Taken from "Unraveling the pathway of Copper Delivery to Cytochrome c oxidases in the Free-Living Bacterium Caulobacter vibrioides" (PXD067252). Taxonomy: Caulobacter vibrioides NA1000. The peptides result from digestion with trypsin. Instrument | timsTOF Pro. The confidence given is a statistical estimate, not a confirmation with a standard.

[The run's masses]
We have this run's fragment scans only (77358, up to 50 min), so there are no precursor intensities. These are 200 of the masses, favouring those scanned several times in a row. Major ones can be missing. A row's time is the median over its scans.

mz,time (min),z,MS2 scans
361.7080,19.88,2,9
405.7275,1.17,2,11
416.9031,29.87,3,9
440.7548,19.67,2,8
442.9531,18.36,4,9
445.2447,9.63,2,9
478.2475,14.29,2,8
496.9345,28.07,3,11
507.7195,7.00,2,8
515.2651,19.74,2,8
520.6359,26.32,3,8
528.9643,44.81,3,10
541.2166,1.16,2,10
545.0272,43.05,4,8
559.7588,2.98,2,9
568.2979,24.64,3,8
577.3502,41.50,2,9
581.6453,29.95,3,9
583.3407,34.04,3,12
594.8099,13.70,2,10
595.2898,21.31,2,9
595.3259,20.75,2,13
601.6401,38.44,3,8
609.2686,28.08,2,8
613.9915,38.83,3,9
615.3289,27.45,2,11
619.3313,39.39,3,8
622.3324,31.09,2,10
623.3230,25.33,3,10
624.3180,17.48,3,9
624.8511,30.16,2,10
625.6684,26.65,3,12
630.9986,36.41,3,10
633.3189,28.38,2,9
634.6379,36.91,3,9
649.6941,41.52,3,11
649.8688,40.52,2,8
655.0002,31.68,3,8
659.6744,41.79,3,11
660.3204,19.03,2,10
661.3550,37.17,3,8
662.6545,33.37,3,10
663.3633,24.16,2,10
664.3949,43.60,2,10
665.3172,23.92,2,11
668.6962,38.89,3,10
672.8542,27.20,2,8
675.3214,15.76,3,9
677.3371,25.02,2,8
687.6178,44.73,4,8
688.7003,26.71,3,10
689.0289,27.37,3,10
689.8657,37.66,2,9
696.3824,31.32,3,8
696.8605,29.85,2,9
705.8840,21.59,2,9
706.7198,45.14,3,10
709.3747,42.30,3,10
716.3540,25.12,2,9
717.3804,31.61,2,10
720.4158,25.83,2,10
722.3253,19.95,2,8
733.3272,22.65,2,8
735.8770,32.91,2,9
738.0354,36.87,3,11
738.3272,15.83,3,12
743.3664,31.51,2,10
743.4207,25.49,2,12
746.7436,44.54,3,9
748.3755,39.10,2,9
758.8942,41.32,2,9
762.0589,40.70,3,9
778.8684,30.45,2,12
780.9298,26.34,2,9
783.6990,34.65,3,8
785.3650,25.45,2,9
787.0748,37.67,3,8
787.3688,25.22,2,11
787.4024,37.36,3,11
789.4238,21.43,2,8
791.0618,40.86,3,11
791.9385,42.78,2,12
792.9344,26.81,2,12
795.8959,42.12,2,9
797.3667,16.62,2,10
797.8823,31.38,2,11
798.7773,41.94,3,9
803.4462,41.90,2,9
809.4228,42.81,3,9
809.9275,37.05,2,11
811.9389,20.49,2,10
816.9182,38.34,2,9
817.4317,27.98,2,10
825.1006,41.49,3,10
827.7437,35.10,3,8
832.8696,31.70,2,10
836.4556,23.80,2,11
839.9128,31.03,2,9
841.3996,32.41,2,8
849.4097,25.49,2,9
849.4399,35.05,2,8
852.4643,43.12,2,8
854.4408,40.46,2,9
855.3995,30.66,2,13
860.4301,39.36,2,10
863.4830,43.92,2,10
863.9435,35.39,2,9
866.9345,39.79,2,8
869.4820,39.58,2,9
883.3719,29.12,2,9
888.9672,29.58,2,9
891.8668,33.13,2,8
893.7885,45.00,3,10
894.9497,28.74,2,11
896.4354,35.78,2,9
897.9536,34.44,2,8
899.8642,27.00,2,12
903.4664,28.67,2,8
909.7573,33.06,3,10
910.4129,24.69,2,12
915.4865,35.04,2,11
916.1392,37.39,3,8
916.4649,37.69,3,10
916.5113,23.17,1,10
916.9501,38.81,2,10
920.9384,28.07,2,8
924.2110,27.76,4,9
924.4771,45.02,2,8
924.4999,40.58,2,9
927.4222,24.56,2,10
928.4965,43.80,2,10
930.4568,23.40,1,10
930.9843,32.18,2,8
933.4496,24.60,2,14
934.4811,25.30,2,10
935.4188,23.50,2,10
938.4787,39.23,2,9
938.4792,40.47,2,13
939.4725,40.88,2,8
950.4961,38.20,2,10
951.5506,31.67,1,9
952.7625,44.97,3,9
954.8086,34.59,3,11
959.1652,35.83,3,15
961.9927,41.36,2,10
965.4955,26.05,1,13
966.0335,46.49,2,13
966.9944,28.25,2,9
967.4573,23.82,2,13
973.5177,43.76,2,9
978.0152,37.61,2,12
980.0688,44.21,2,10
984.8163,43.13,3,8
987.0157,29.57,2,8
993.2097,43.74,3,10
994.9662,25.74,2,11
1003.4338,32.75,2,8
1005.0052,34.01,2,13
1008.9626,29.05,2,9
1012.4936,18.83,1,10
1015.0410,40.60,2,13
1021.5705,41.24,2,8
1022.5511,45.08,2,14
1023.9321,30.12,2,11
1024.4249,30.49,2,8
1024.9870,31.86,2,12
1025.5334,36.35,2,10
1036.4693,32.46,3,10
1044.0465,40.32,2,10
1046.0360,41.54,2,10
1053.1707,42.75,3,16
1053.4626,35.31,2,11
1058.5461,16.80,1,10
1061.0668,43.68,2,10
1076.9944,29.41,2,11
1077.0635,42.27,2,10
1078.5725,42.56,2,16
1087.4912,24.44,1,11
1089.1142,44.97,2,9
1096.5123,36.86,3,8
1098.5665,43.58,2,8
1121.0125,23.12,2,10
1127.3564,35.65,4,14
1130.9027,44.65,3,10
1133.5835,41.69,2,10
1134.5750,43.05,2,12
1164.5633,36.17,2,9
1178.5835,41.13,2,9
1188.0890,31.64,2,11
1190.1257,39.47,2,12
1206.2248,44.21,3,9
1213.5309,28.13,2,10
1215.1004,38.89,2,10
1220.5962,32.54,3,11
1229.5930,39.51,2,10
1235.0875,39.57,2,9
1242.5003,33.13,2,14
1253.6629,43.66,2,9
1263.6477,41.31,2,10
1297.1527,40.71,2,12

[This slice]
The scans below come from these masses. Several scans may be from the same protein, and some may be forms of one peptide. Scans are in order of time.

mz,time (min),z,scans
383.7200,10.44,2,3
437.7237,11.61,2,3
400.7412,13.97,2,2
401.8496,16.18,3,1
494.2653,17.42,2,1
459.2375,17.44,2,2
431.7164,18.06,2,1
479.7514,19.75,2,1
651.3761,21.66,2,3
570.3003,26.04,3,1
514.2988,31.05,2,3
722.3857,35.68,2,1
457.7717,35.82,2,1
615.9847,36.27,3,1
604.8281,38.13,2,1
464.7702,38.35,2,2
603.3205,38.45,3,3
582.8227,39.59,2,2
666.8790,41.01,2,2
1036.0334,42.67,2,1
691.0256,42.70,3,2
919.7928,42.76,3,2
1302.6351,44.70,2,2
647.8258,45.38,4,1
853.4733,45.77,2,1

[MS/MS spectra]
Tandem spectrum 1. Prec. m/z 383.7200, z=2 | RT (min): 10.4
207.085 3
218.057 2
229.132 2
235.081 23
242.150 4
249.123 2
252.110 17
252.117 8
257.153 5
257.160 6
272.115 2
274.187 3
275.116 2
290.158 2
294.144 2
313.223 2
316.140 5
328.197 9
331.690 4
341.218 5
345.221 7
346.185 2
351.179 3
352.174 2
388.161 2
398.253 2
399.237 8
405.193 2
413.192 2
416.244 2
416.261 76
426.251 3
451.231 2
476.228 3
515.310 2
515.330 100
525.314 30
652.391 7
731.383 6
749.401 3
Annotated peaks:
y2	274.187
y3	345.221
y4	416.261
y5	515.330
y6	652.391
b2	252.110
b3	351.179
y2-NH3	257.160
y3-NH3	328.197
y4-H2O	398.253
y4-NH3	399.237
b2-NH3	235.081
b4-NH3	405.193
b5-NH3	476.228
internal VAA	242.150
internal VAAV	341.218
Interpretation: NHVAAVR (99%)

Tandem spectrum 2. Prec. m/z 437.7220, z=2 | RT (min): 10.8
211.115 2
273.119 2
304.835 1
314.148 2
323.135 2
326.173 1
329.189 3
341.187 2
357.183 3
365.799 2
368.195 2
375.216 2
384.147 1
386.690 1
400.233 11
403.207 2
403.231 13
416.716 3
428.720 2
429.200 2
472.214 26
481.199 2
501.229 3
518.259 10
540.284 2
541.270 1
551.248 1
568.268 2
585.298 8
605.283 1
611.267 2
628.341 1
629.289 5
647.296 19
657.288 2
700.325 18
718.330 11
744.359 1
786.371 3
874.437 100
Annotated peaks:
y3	403.231
y4	518.259
y5	647.296
b3	357.183
b4	472.214
b5	585.298
b6	700.325
y2-NH3	273.119
y4-NH3	501.229
y5-H2O	629.289
y6-NH3	786.371
b2-NH3	211.115
b5-NH3	568.268
a3	329.189
p-H2O^2+	428.720
p	874.437
Interpretation: AREDIDR (99%)

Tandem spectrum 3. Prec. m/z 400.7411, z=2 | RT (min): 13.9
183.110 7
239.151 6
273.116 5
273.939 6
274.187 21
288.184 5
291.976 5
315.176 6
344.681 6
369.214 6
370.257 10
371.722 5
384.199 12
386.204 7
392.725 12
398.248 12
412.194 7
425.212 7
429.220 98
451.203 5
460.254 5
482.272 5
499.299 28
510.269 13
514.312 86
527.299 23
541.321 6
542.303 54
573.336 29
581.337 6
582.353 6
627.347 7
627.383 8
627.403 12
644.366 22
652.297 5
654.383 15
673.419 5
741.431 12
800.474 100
Annotated peaks:
y2	274.187
y4	460.254
y5	573.336
y6	644.366
b4	398.248
b5	527.299
y3-NH3	386.204
y6-NH3	627.347
b5-NH3	510.269
a4	370.257
a5	499.299
p	800.474
Interpretation: RALGEVR (95%)

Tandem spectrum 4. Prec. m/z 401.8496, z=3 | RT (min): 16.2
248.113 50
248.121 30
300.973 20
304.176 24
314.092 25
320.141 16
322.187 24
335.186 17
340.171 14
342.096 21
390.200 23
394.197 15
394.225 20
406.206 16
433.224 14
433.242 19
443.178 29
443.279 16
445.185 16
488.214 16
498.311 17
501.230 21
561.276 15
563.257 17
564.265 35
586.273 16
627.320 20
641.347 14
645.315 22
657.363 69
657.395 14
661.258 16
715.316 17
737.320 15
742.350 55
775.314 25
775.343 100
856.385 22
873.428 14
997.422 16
Annotated peaks:
y5	627.320
y6	742.350
y7	856.385
y3-NH3	394.225
Interpretation: AEFNDESHVR (90%)

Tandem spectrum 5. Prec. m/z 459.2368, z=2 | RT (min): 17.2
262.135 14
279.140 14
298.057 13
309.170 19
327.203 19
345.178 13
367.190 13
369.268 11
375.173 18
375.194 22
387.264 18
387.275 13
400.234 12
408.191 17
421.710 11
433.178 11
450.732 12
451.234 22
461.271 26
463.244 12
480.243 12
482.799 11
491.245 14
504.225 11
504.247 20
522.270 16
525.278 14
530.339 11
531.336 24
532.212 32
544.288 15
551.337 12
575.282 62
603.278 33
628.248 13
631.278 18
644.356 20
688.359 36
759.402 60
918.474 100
Annotated peaks:
y3	375.194
y4	504.247
y5	575.282
y6	688.359
y7	759.402
y5-H2O^2+	279.140
p-NH3^2+	450.732
internal AALA	327.203
Interpretation: SAALAEAER (99%)

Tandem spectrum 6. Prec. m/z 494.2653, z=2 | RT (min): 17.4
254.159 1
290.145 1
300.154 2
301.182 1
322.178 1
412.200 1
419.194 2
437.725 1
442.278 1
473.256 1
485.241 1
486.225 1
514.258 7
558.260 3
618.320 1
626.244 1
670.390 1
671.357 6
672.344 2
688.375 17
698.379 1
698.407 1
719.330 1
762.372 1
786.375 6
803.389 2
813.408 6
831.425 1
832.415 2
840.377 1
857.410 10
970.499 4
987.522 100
Annotated peaks:
y2	290.145
y3	419.194
y5	688.375
y6	803.389
y7^2+	437.725
b3	300.154
b6	698.379
b7	813.408
y4-NH3	558.260
y5-NH3	671.357
y6-NH3	786.375
y7-NH3	857.410
a6	670.390
p	987.522
internal DLRE	514.258
Interpretation: LADLREDR (99%)

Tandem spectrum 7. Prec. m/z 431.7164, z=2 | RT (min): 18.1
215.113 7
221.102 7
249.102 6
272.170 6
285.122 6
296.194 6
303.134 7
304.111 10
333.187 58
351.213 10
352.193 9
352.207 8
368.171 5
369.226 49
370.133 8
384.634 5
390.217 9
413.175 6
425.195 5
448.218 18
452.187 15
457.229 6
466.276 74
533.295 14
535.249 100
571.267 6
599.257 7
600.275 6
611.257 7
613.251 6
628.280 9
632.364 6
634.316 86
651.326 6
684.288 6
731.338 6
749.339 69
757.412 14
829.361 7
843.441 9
Annotated peaks:
y3	333.187
y4	448.218
y5	535.249
y6	634.316
y7	749.339
y2-NH3	215.113
y7-H2O	731.338
internal SDT	304.111
Interpretation: LDVSDTGR (99%)
Probably co-isolated: ADQHFTEPPPR (3+, m/z 432.21): y2 272.170, y3 369.226, b4 452.187, y4 466.276, b5 599.257, y7 843.441

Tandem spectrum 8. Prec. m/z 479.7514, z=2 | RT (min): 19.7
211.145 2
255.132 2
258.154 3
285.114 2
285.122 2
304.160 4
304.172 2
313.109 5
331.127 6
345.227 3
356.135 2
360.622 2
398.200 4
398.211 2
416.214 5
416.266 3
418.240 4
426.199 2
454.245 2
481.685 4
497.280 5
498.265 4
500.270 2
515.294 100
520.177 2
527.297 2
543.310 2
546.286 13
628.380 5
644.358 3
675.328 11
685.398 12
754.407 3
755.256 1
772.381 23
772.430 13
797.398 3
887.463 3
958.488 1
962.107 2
Annotated peaks:
y4	418.240
y5	515.294
y5^2+	258.154
y6	628.380
y7	685.398
y8	772.430
y9	887.463
b4	331.127
y5-H2O	497.280
y5-NH3	498.265
y8-H2O	754.407
b4-H2O	313.109
b5-H2O	426.199
internal LP	211.145
Interpretation: ADSGLPTAAR (99%)

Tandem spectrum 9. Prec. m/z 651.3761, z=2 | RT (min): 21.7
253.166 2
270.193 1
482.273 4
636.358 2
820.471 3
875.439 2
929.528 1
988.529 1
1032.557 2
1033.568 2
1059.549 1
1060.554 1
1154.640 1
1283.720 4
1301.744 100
Annotated peaks:
y6	636.358
y10	1032.557
b2	270.193
b4	482.273
b8	820.471
b2-NH3	253.166
p	1301.744
y10 isotope	1033.568
Interpretation: LRPDLAPGHVAR (90%)

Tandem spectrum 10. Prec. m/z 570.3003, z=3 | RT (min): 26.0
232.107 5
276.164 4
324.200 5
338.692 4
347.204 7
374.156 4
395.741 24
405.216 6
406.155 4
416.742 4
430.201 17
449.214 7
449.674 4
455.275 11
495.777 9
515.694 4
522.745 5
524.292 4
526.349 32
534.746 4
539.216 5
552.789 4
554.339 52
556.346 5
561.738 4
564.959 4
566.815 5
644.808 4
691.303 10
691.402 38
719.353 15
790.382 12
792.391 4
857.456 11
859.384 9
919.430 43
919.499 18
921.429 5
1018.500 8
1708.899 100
Annotated peaks:
y2	276.164
y3	405.216
y5	719.353
y6	790.382
y7	919.430
y8	1018.500
b4	455.275
b5	554.339
b6	691.402
b7^2+	395.741
b8	919.499
b9^2+	495.777
b3-NH3	324.200
a5	526.349
p	1708.899
Interpretation: RIANVHVEAWQETR (99%)

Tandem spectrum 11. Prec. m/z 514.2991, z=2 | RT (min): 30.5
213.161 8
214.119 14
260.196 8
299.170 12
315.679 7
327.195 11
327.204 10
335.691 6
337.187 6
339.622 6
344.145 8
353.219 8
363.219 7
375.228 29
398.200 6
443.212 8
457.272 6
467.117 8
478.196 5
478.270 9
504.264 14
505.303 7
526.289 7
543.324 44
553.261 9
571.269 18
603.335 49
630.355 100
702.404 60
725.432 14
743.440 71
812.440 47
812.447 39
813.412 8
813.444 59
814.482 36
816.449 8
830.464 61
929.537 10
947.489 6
Annotated peaks:
y5	543.324
y6	630.355
y6^2+	315.679
y7	743.440
y8	814.482
y9^2+	457.272
b3	214.119
y7-H2O	725.432
y7-H2O^2+	363.219
Interpretation: GGVALSPASIR (99%)
Probably co-isolated: VVQVVEDLK (2+, m/z 514.80): y2 260.196, b3 327.204, y4 504.264, y5 603.335, y6 702.404, y7 830.464

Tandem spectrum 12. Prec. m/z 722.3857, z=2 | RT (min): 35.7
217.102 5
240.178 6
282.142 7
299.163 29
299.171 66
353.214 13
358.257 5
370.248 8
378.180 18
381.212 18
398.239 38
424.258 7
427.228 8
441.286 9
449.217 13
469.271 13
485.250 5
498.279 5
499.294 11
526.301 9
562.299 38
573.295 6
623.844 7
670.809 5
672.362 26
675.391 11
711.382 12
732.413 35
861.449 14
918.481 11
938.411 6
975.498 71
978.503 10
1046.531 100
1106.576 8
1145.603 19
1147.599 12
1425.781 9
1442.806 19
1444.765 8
Annotated peaks:
y3	378.180
y4	449.217
y5	562.299
y6	675.391
y7	732.413
y8	861.449
y9	918.481
y10	975.498
y11	1046.531
y12	1145.603
y12^2+	573.295
b3	299.171
b4	398.239
b5	469.271
b6	526.301
b3-NH3	282.142
b4-NH3	381.212
a4	370.248
Interpretation: ANLVAGGEGLIAC[Carbamidomethyl]AK (99%)

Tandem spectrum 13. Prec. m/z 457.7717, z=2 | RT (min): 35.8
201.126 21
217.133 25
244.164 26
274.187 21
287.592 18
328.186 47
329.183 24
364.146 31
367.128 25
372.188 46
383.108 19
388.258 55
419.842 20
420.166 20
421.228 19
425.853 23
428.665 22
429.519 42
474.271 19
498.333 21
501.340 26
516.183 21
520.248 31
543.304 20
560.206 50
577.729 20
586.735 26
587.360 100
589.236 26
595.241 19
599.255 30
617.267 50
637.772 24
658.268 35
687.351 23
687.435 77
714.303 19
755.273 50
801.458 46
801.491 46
Annotated peaks:
y2	244.164
y4	474.271
y5	587.360
y7	801.458
b3	328.186
a2	201.126
Interpretation: IDVIMVPK (99%)

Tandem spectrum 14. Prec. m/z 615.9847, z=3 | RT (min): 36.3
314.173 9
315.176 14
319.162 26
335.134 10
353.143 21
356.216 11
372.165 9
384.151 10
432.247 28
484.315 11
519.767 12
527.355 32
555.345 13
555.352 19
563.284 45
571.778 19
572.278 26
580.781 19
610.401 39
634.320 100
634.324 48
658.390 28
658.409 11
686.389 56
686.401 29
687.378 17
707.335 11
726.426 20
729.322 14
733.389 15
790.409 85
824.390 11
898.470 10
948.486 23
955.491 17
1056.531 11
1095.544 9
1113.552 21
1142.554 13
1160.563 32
Annotated peaks:
y3	319.162
y4	432.247
y5	563.284
y6	634.324
y7	733.389
y8	790.409
y10	948.486
y12	1160.563
y12^2+	580.781
b4	484.315
b5	555.352
b6	686.389
b8	898.470
b9	955.491
b10	1056.531
b11	1113.552
y12-H2O	1142.554
y12-H2O^2+	571.778
y12-NH3^2+	572.278
b10-H2O^2+	519.767
b11-H2O	1095.544
a5	527.355
internal LEA	314.173
internal ILE	356.216
Interpretation: KILEAMPDGTGVAMIDGK (99%)

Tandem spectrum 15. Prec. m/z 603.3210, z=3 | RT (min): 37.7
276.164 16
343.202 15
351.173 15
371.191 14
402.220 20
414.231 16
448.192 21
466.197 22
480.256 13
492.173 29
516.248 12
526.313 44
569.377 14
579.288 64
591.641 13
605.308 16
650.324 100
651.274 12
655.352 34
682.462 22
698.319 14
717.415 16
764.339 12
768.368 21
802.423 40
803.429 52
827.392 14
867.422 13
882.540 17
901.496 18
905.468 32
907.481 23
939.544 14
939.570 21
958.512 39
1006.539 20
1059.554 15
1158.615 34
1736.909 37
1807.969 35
Annotated peaks:
y2	276.164
y4	526.313
y5	655.352
y6	802.423
y7	901.496
y8	958.512
y9	1059.554
y10	1158.615
y16	1736.909
b4	351.173
b5	466.197
b6	579.288
b7	650.324
b10	907.481
b11	1006.539
b5-H2O	448.192
internal AADI	371.191
Interpretation: AHAADIAVTGVFEHLTR (99%)

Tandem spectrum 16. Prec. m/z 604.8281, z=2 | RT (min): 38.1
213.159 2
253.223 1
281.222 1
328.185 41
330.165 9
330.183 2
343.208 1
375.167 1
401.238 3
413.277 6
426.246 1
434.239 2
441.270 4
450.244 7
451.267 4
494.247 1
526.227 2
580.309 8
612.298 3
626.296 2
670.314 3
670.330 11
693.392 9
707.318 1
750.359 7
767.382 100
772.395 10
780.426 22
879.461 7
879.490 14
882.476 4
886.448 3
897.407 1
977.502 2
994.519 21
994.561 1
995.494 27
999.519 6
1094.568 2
Annotated peaks:
y3	451.267
y4	580.309
y5	693.392
y6	780.426
y7	879.490
y8	994.519
b3	330.165
y3-NH3	434.239
y8-NH3	977.502
Interpretation: TIDVSIEYLR (99%)
Probably co-isolated: LVDLPGYGFAR (2+, m/z 604.33): b2 213.159, b3 328.185, b4 441.270, y4 450.244, y6 670.330, y7 767.382, y9 995.494, y10 1094.568

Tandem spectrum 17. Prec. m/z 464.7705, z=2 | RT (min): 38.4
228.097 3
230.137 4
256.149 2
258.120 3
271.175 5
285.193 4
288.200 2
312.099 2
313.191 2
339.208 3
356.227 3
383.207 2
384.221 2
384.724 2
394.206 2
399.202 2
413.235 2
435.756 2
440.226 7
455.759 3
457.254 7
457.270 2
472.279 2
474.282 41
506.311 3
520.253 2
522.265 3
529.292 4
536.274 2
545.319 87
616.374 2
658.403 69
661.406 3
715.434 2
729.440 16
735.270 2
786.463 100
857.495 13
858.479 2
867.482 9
Annotated peaks:
y2	288.200
y3	474.282
y4	545.319
y5	658.403
y6	729.440
y7	786.463
y8	857.495
b5	384.221
y2-NH3	271.175
y3-NH3	457.254
a5	356.227
Interpretation: AAGALAWLR (99%)

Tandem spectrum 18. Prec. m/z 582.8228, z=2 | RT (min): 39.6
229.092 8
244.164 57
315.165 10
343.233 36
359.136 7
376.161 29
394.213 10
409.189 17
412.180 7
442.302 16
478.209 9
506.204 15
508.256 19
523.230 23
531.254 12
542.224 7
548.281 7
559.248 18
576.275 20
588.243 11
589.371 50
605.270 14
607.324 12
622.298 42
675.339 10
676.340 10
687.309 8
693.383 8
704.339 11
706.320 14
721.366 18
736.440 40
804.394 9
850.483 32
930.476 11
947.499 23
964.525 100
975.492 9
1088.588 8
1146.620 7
Annotated peaks:
y2	244.164
y3	343.233
y4	442.302
y5	589.371
y6	736.440
y7	850.483
y8	964.525
b3	315.165
b5	576.275
y8-NH3	947.499
b4-NH3	412.180
b5-NH3	559.248
b6-NH3	706.320
a5	548.281
internal NN	229.092
internal NNF	376.161
internal FFV	394.213
internal NFF	409.189
internal NFFV	508.256
internal NNFF	523.230
Interpretation: SINNFFVVPK (99%)

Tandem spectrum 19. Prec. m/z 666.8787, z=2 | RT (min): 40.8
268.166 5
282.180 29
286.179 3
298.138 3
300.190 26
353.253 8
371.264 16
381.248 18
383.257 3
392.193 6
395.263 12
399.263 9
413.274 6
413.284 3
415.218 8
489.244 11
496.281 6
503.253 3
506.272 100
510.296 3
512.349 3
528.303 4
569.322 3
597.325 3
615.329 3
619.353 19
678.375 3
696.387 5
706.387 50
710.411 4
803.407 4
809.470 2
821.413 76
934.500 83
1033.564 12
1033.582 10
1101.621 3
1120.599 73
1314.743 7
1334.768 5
Annotated peaks:
y4	506.272
y5	619.353
y6	706.387
y7	821.413
y8	934.500
y9	1033.564
y10	1120.599
b3	300.190
b4	399.263
b5	512.349
y3-NH3	392.193
y4-NH3	489.244
y7-H2O	803.407
b3-H2O	282.180
b4-H2O	381.248
b7-H2O	696.387
b8-H2O	809.470
a4	371.264
internal SVLD	415.218
Interpretation: LVSVLDSIPYAR (99%)

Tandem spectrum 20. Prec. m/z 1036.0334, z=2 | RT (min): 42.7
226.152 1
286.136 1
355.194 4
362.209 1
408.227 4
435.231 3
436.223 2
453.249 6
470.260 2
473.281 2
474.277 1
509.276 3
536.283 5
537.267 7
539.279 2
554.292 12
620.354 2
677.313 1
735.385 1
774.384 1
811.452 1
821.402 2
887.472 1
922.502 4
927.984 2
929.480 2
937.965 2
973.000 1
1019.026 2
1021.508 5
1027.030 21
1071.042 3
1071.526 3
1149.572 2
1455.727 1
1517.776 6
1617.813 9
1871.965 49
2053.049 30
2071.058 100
Annotated peaks:
y4	473.281
y5	620.354
y9	1021.508
y10	1149.572
y14	1517.776
y18	1871.965
b5	453.249
b6	554.292
b10	922.502
y18-NH3^2+	927.984
b5-H2O	435.231
b5-NH3	436.223
b6-H2O	536.283
b6-NH3	537.267
p-H2O^2+	1027.030
p	2071.058
Interpretation: QAPGVTPSALQEASNFLNAR (90%)

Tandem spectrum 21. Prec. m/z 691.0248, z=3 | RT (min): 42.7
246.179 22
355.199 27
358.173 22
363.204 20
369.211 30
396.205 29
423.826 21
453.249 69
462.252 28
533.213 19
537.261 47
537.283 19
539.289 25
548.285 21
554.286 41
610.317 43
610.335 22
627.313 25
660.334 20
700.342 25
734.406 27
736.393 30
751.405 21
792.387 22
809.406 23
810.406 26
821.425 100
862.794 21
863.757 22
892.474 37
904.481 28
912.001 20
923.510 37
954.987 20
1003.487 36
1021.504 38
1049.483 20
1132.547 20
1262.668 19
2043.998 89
The same neutral mass as scan 20, at another charge and at about the same time. The peaks in common include that scan's b5, b6 and y9.
Annotated peaks:
y6	734.406
y7	821.425
y8	892.474
y9	1021.504
y11	1262.668
b5	453.249
b6	554.286
b9	809.406
y9-H2O	1003.487
y10-NH3	1132.547
b6-NH3	537.261
b9-NH3	792.387
b10-H2O	904.481
internal PGVT	355.199
internal PSAL	369.211
Interpretation: QAPGVTPSALQEASNFLNAR (90%)

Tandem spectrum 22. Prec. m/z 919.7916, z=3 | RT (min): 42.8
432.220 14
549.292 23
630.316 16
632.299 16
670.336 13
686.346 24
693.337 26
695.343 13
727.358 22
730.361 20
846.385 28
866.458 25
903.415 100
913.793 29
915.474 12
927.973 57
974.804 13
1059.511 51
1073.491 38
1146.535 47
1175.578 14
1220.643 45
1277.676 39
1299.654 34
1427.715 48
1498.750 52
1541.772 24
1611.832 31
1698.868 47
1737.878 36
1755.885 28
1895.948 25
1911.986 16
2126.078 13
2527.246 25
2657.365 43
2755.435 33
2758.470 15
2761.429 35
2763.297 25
Annotated peaks:
y4	432.220
y6	632.299
y8	846.385
y9	903.415
y11	1059.511
y12	1146.535
y13^2+	630.316
b10	1073.491
b12	1299.654
b14	1427.715
b15	1498.750
b16	1611.832
b17	1698.868
b18	1755.885
b19^2+	927.973
b20	1911.986
b22	2126.078
b18-H2O	1737.878
p-H2O^3+	913.793
Interpretation: QTRPTDASTDLLAGALSGVGDVAEAEGR (90%)

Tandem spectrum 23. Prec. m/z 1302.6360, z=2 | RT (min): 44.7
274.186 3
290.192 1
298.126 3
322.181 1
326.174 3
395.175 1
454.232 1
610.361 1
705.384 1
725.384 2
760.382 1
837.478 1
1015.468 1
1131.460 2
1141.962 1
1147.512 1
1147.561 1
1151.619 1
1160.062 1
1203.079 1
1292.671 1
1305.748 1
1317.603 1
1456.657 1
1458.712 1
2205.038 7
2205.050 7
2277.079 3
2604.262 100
Annotated peaks:
y2	274.186
y6	760.382
y21	2205.050
b6	610.361
b7	725.384
b13	1151.619
b15	1458.712
p	2604.262
Interpretation: LSAQPLDGGGVGVFC[Carbamidomethyl]ADVTEIEDVR (90%)

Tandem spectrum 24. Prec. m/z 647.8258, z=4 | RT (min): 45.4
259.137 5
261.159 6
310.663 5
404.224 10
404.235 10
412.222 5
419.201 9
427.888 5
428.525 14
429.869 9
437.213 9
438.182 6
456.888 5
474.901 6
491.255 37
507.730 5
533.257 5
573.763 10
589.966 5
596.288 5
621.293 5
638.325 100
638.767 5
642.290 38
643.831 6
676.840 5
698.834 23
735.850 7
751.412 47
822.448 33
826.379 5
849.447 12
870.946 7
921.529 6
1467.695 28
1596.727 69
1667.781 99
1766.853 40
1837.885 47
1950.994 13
Annotated peaks:
y3	404.224
y4	491.255
y5	638.325
y6	751.412
y7	822.448
y8	921.529
b4	437.213
b10^2+	573.763
b11^2+	642.290
b11^3+	428.525
b12^2+	698.834
b13	1467.695
b14	1596.727
b15	1667.781
b16	1766.853
b17	1837.885
b18	1950.994
y2-NH3	259.137
y5-NH3	621.293
y5-H2O^2+	310.663
b4-H2O	419.201
b9-H2O^2+	507.730
internal IF	261.159
Interpretation: HVEAHDETLNHIAEAVAIFSQTR (99%)

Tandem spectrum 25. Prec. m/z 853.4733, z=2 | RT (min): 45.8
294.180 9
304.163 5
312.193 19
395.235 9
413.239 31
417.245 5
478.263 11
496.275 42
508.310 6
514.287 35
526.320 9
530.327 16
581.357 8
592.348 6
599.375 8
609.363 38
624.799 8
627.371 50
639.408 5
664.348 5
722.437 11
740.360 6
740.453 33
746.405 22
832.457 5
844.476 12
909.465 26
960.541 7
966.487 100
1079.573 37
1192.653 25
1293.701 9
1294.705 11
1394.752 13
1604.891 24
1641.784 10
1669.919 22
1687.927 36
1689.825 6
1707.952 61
Annotated peaks:
y2	304.163
y3	417.245
y4	530.327
y6	746.405
y7	909.465
y8	966.487
y9	1079.573
y10	1192.653
y11	1293.701
y12	1394.752
y14	1604.891
b3	312.193
b4	413.239
b5	514.287
b6	627.371
b7	740.453
b9	960.541
b3-H2O	294.180
b5-H2O	496.275
b6-H2O	609.363
b7-H2O	722.437
a6	599.375
p-H2O^2+	844.476
internal PLTTI	526.320
internal PLTTII	639.408
y11 isotope	1294.705
Interpretation: TPLTTIIGYSELLER (99%)

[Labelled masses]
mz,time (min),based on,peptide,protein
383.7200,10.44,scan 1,NHVAAVR,divL
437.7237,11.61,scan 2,AREDIDR,hrcA
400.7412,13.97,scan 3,RALGEVR,divL
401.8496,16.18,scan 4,AEFNDESHVR,Peptidyl-prolyl cis-trans isomerase (A0A0H3C7Y1)
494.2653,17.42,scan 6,LADLREDR,Tetratricopeptide repeat protein (A0A0H3C4J4)
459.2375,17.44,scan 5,SAALAEAER,divL
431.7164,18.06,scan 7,LDVSDTGR,divL
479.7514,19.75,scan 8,ADSGLPTAAR,divL
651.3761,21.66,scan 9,LRPDLAPGHVAR,Peptidyl-prolyl cis-trans isomerase (A0A0H3C7Y1)
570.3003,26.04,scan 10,RIANVHVEAWQETR,PaaI-family thioesterase (A0A0H3CFV5)
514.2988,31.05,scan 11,GGVALSPASIR,hrcA
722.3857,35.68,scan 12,ANLVAGGEGLIAC[Carbamidomethyl]AK,divL
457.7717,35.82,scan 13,IDVIMVPK,Citrate lyase beta subunit (A0A0H3CAR4)
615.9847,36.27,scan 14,KILEAMPDGTGVAMIDGK,Citrate lyase beta subunit (A0A0H3CAR4)
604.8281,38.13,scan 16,TIDVSIEYLR,PaaI-family thioesterase (A0A0H3CFV5)
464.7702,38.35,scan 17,AAGALAWLR,divL
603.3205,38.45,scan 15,AHAADIAVTGVFEHLTR,SCP domain protein (A0A0H3C8G7)
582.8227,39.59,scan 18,SINNFFVVPK,gatC
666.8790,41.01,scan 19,LVSVLDSIPYAR,PaaI-family thioesterase (A0A0H3CFV5)
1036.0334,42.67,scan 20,QAPGVTPSALQEASNFLNAR,hrcA
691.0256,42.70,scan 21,QAPGVTPSALQEASNFLNAR,hrcA
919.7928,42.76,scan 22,QTRPTDASTDLLAGALSGVGDVAEAEGR,Tetratricopeptide repeat protein (A0A0H3C4J4)
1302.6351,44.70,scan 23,LSAQPLDGGGVGVFC[Carbamidomethyl]ADVTEIEDVR,divL
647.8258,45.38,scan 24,HVEAHDETLNHIAEAVAIFSQTR,divL
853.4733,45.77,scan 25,TPLTTIIGYSELLER,divL

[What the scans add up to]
- Scans 1, 3, 5, 7, 8, 12, 17, 23, 24 and 25: 10 peptides of Sensor protein DivL (divL, Q9RQQ9). These scans cover residues 71-85, 138-146, 153-162, 244-268, 274-296, 531-539, 554-568, 578-584 and 684-698 of its 769 residues.
- Scans 2, 11, 20 and 21: 3 peptides of Heat-inducible transcription repressor HrcA (hrcA, B8GXP3). These scans cover residues 48-58, 179-198 and 261-267 of its 358 residues.
- Scans 4 and 9: 2 peptides of Peptidyl-prolyl cis-trans isomerase (CCNA_01655, A0A0H3C7Y1). These scans cover residues 22-33 and 77-86 of its 155 residues.
- Scans 6 and 22: 2 peptides of Tetratricopeptide repeat protein (CCNA_00415, A0A0H3C4J4). These scans cover residues 202-229 and 268-275 of its 323 residues.
- Scans 10, 16 and 19: 3 peptides of PaaI-family thioesterase (CCNA_03761, A0A0H3CFV5). These scans cover residues 8-19, 80-89 and 108-121 of its 139 residues.
- Scans 13 and 14: 2 peptides of Citrate lyase beta subunit (CCNA_03094, A0A0H3CAR4). These scans cover residues 120-127 and 302-319 of its 352 residues.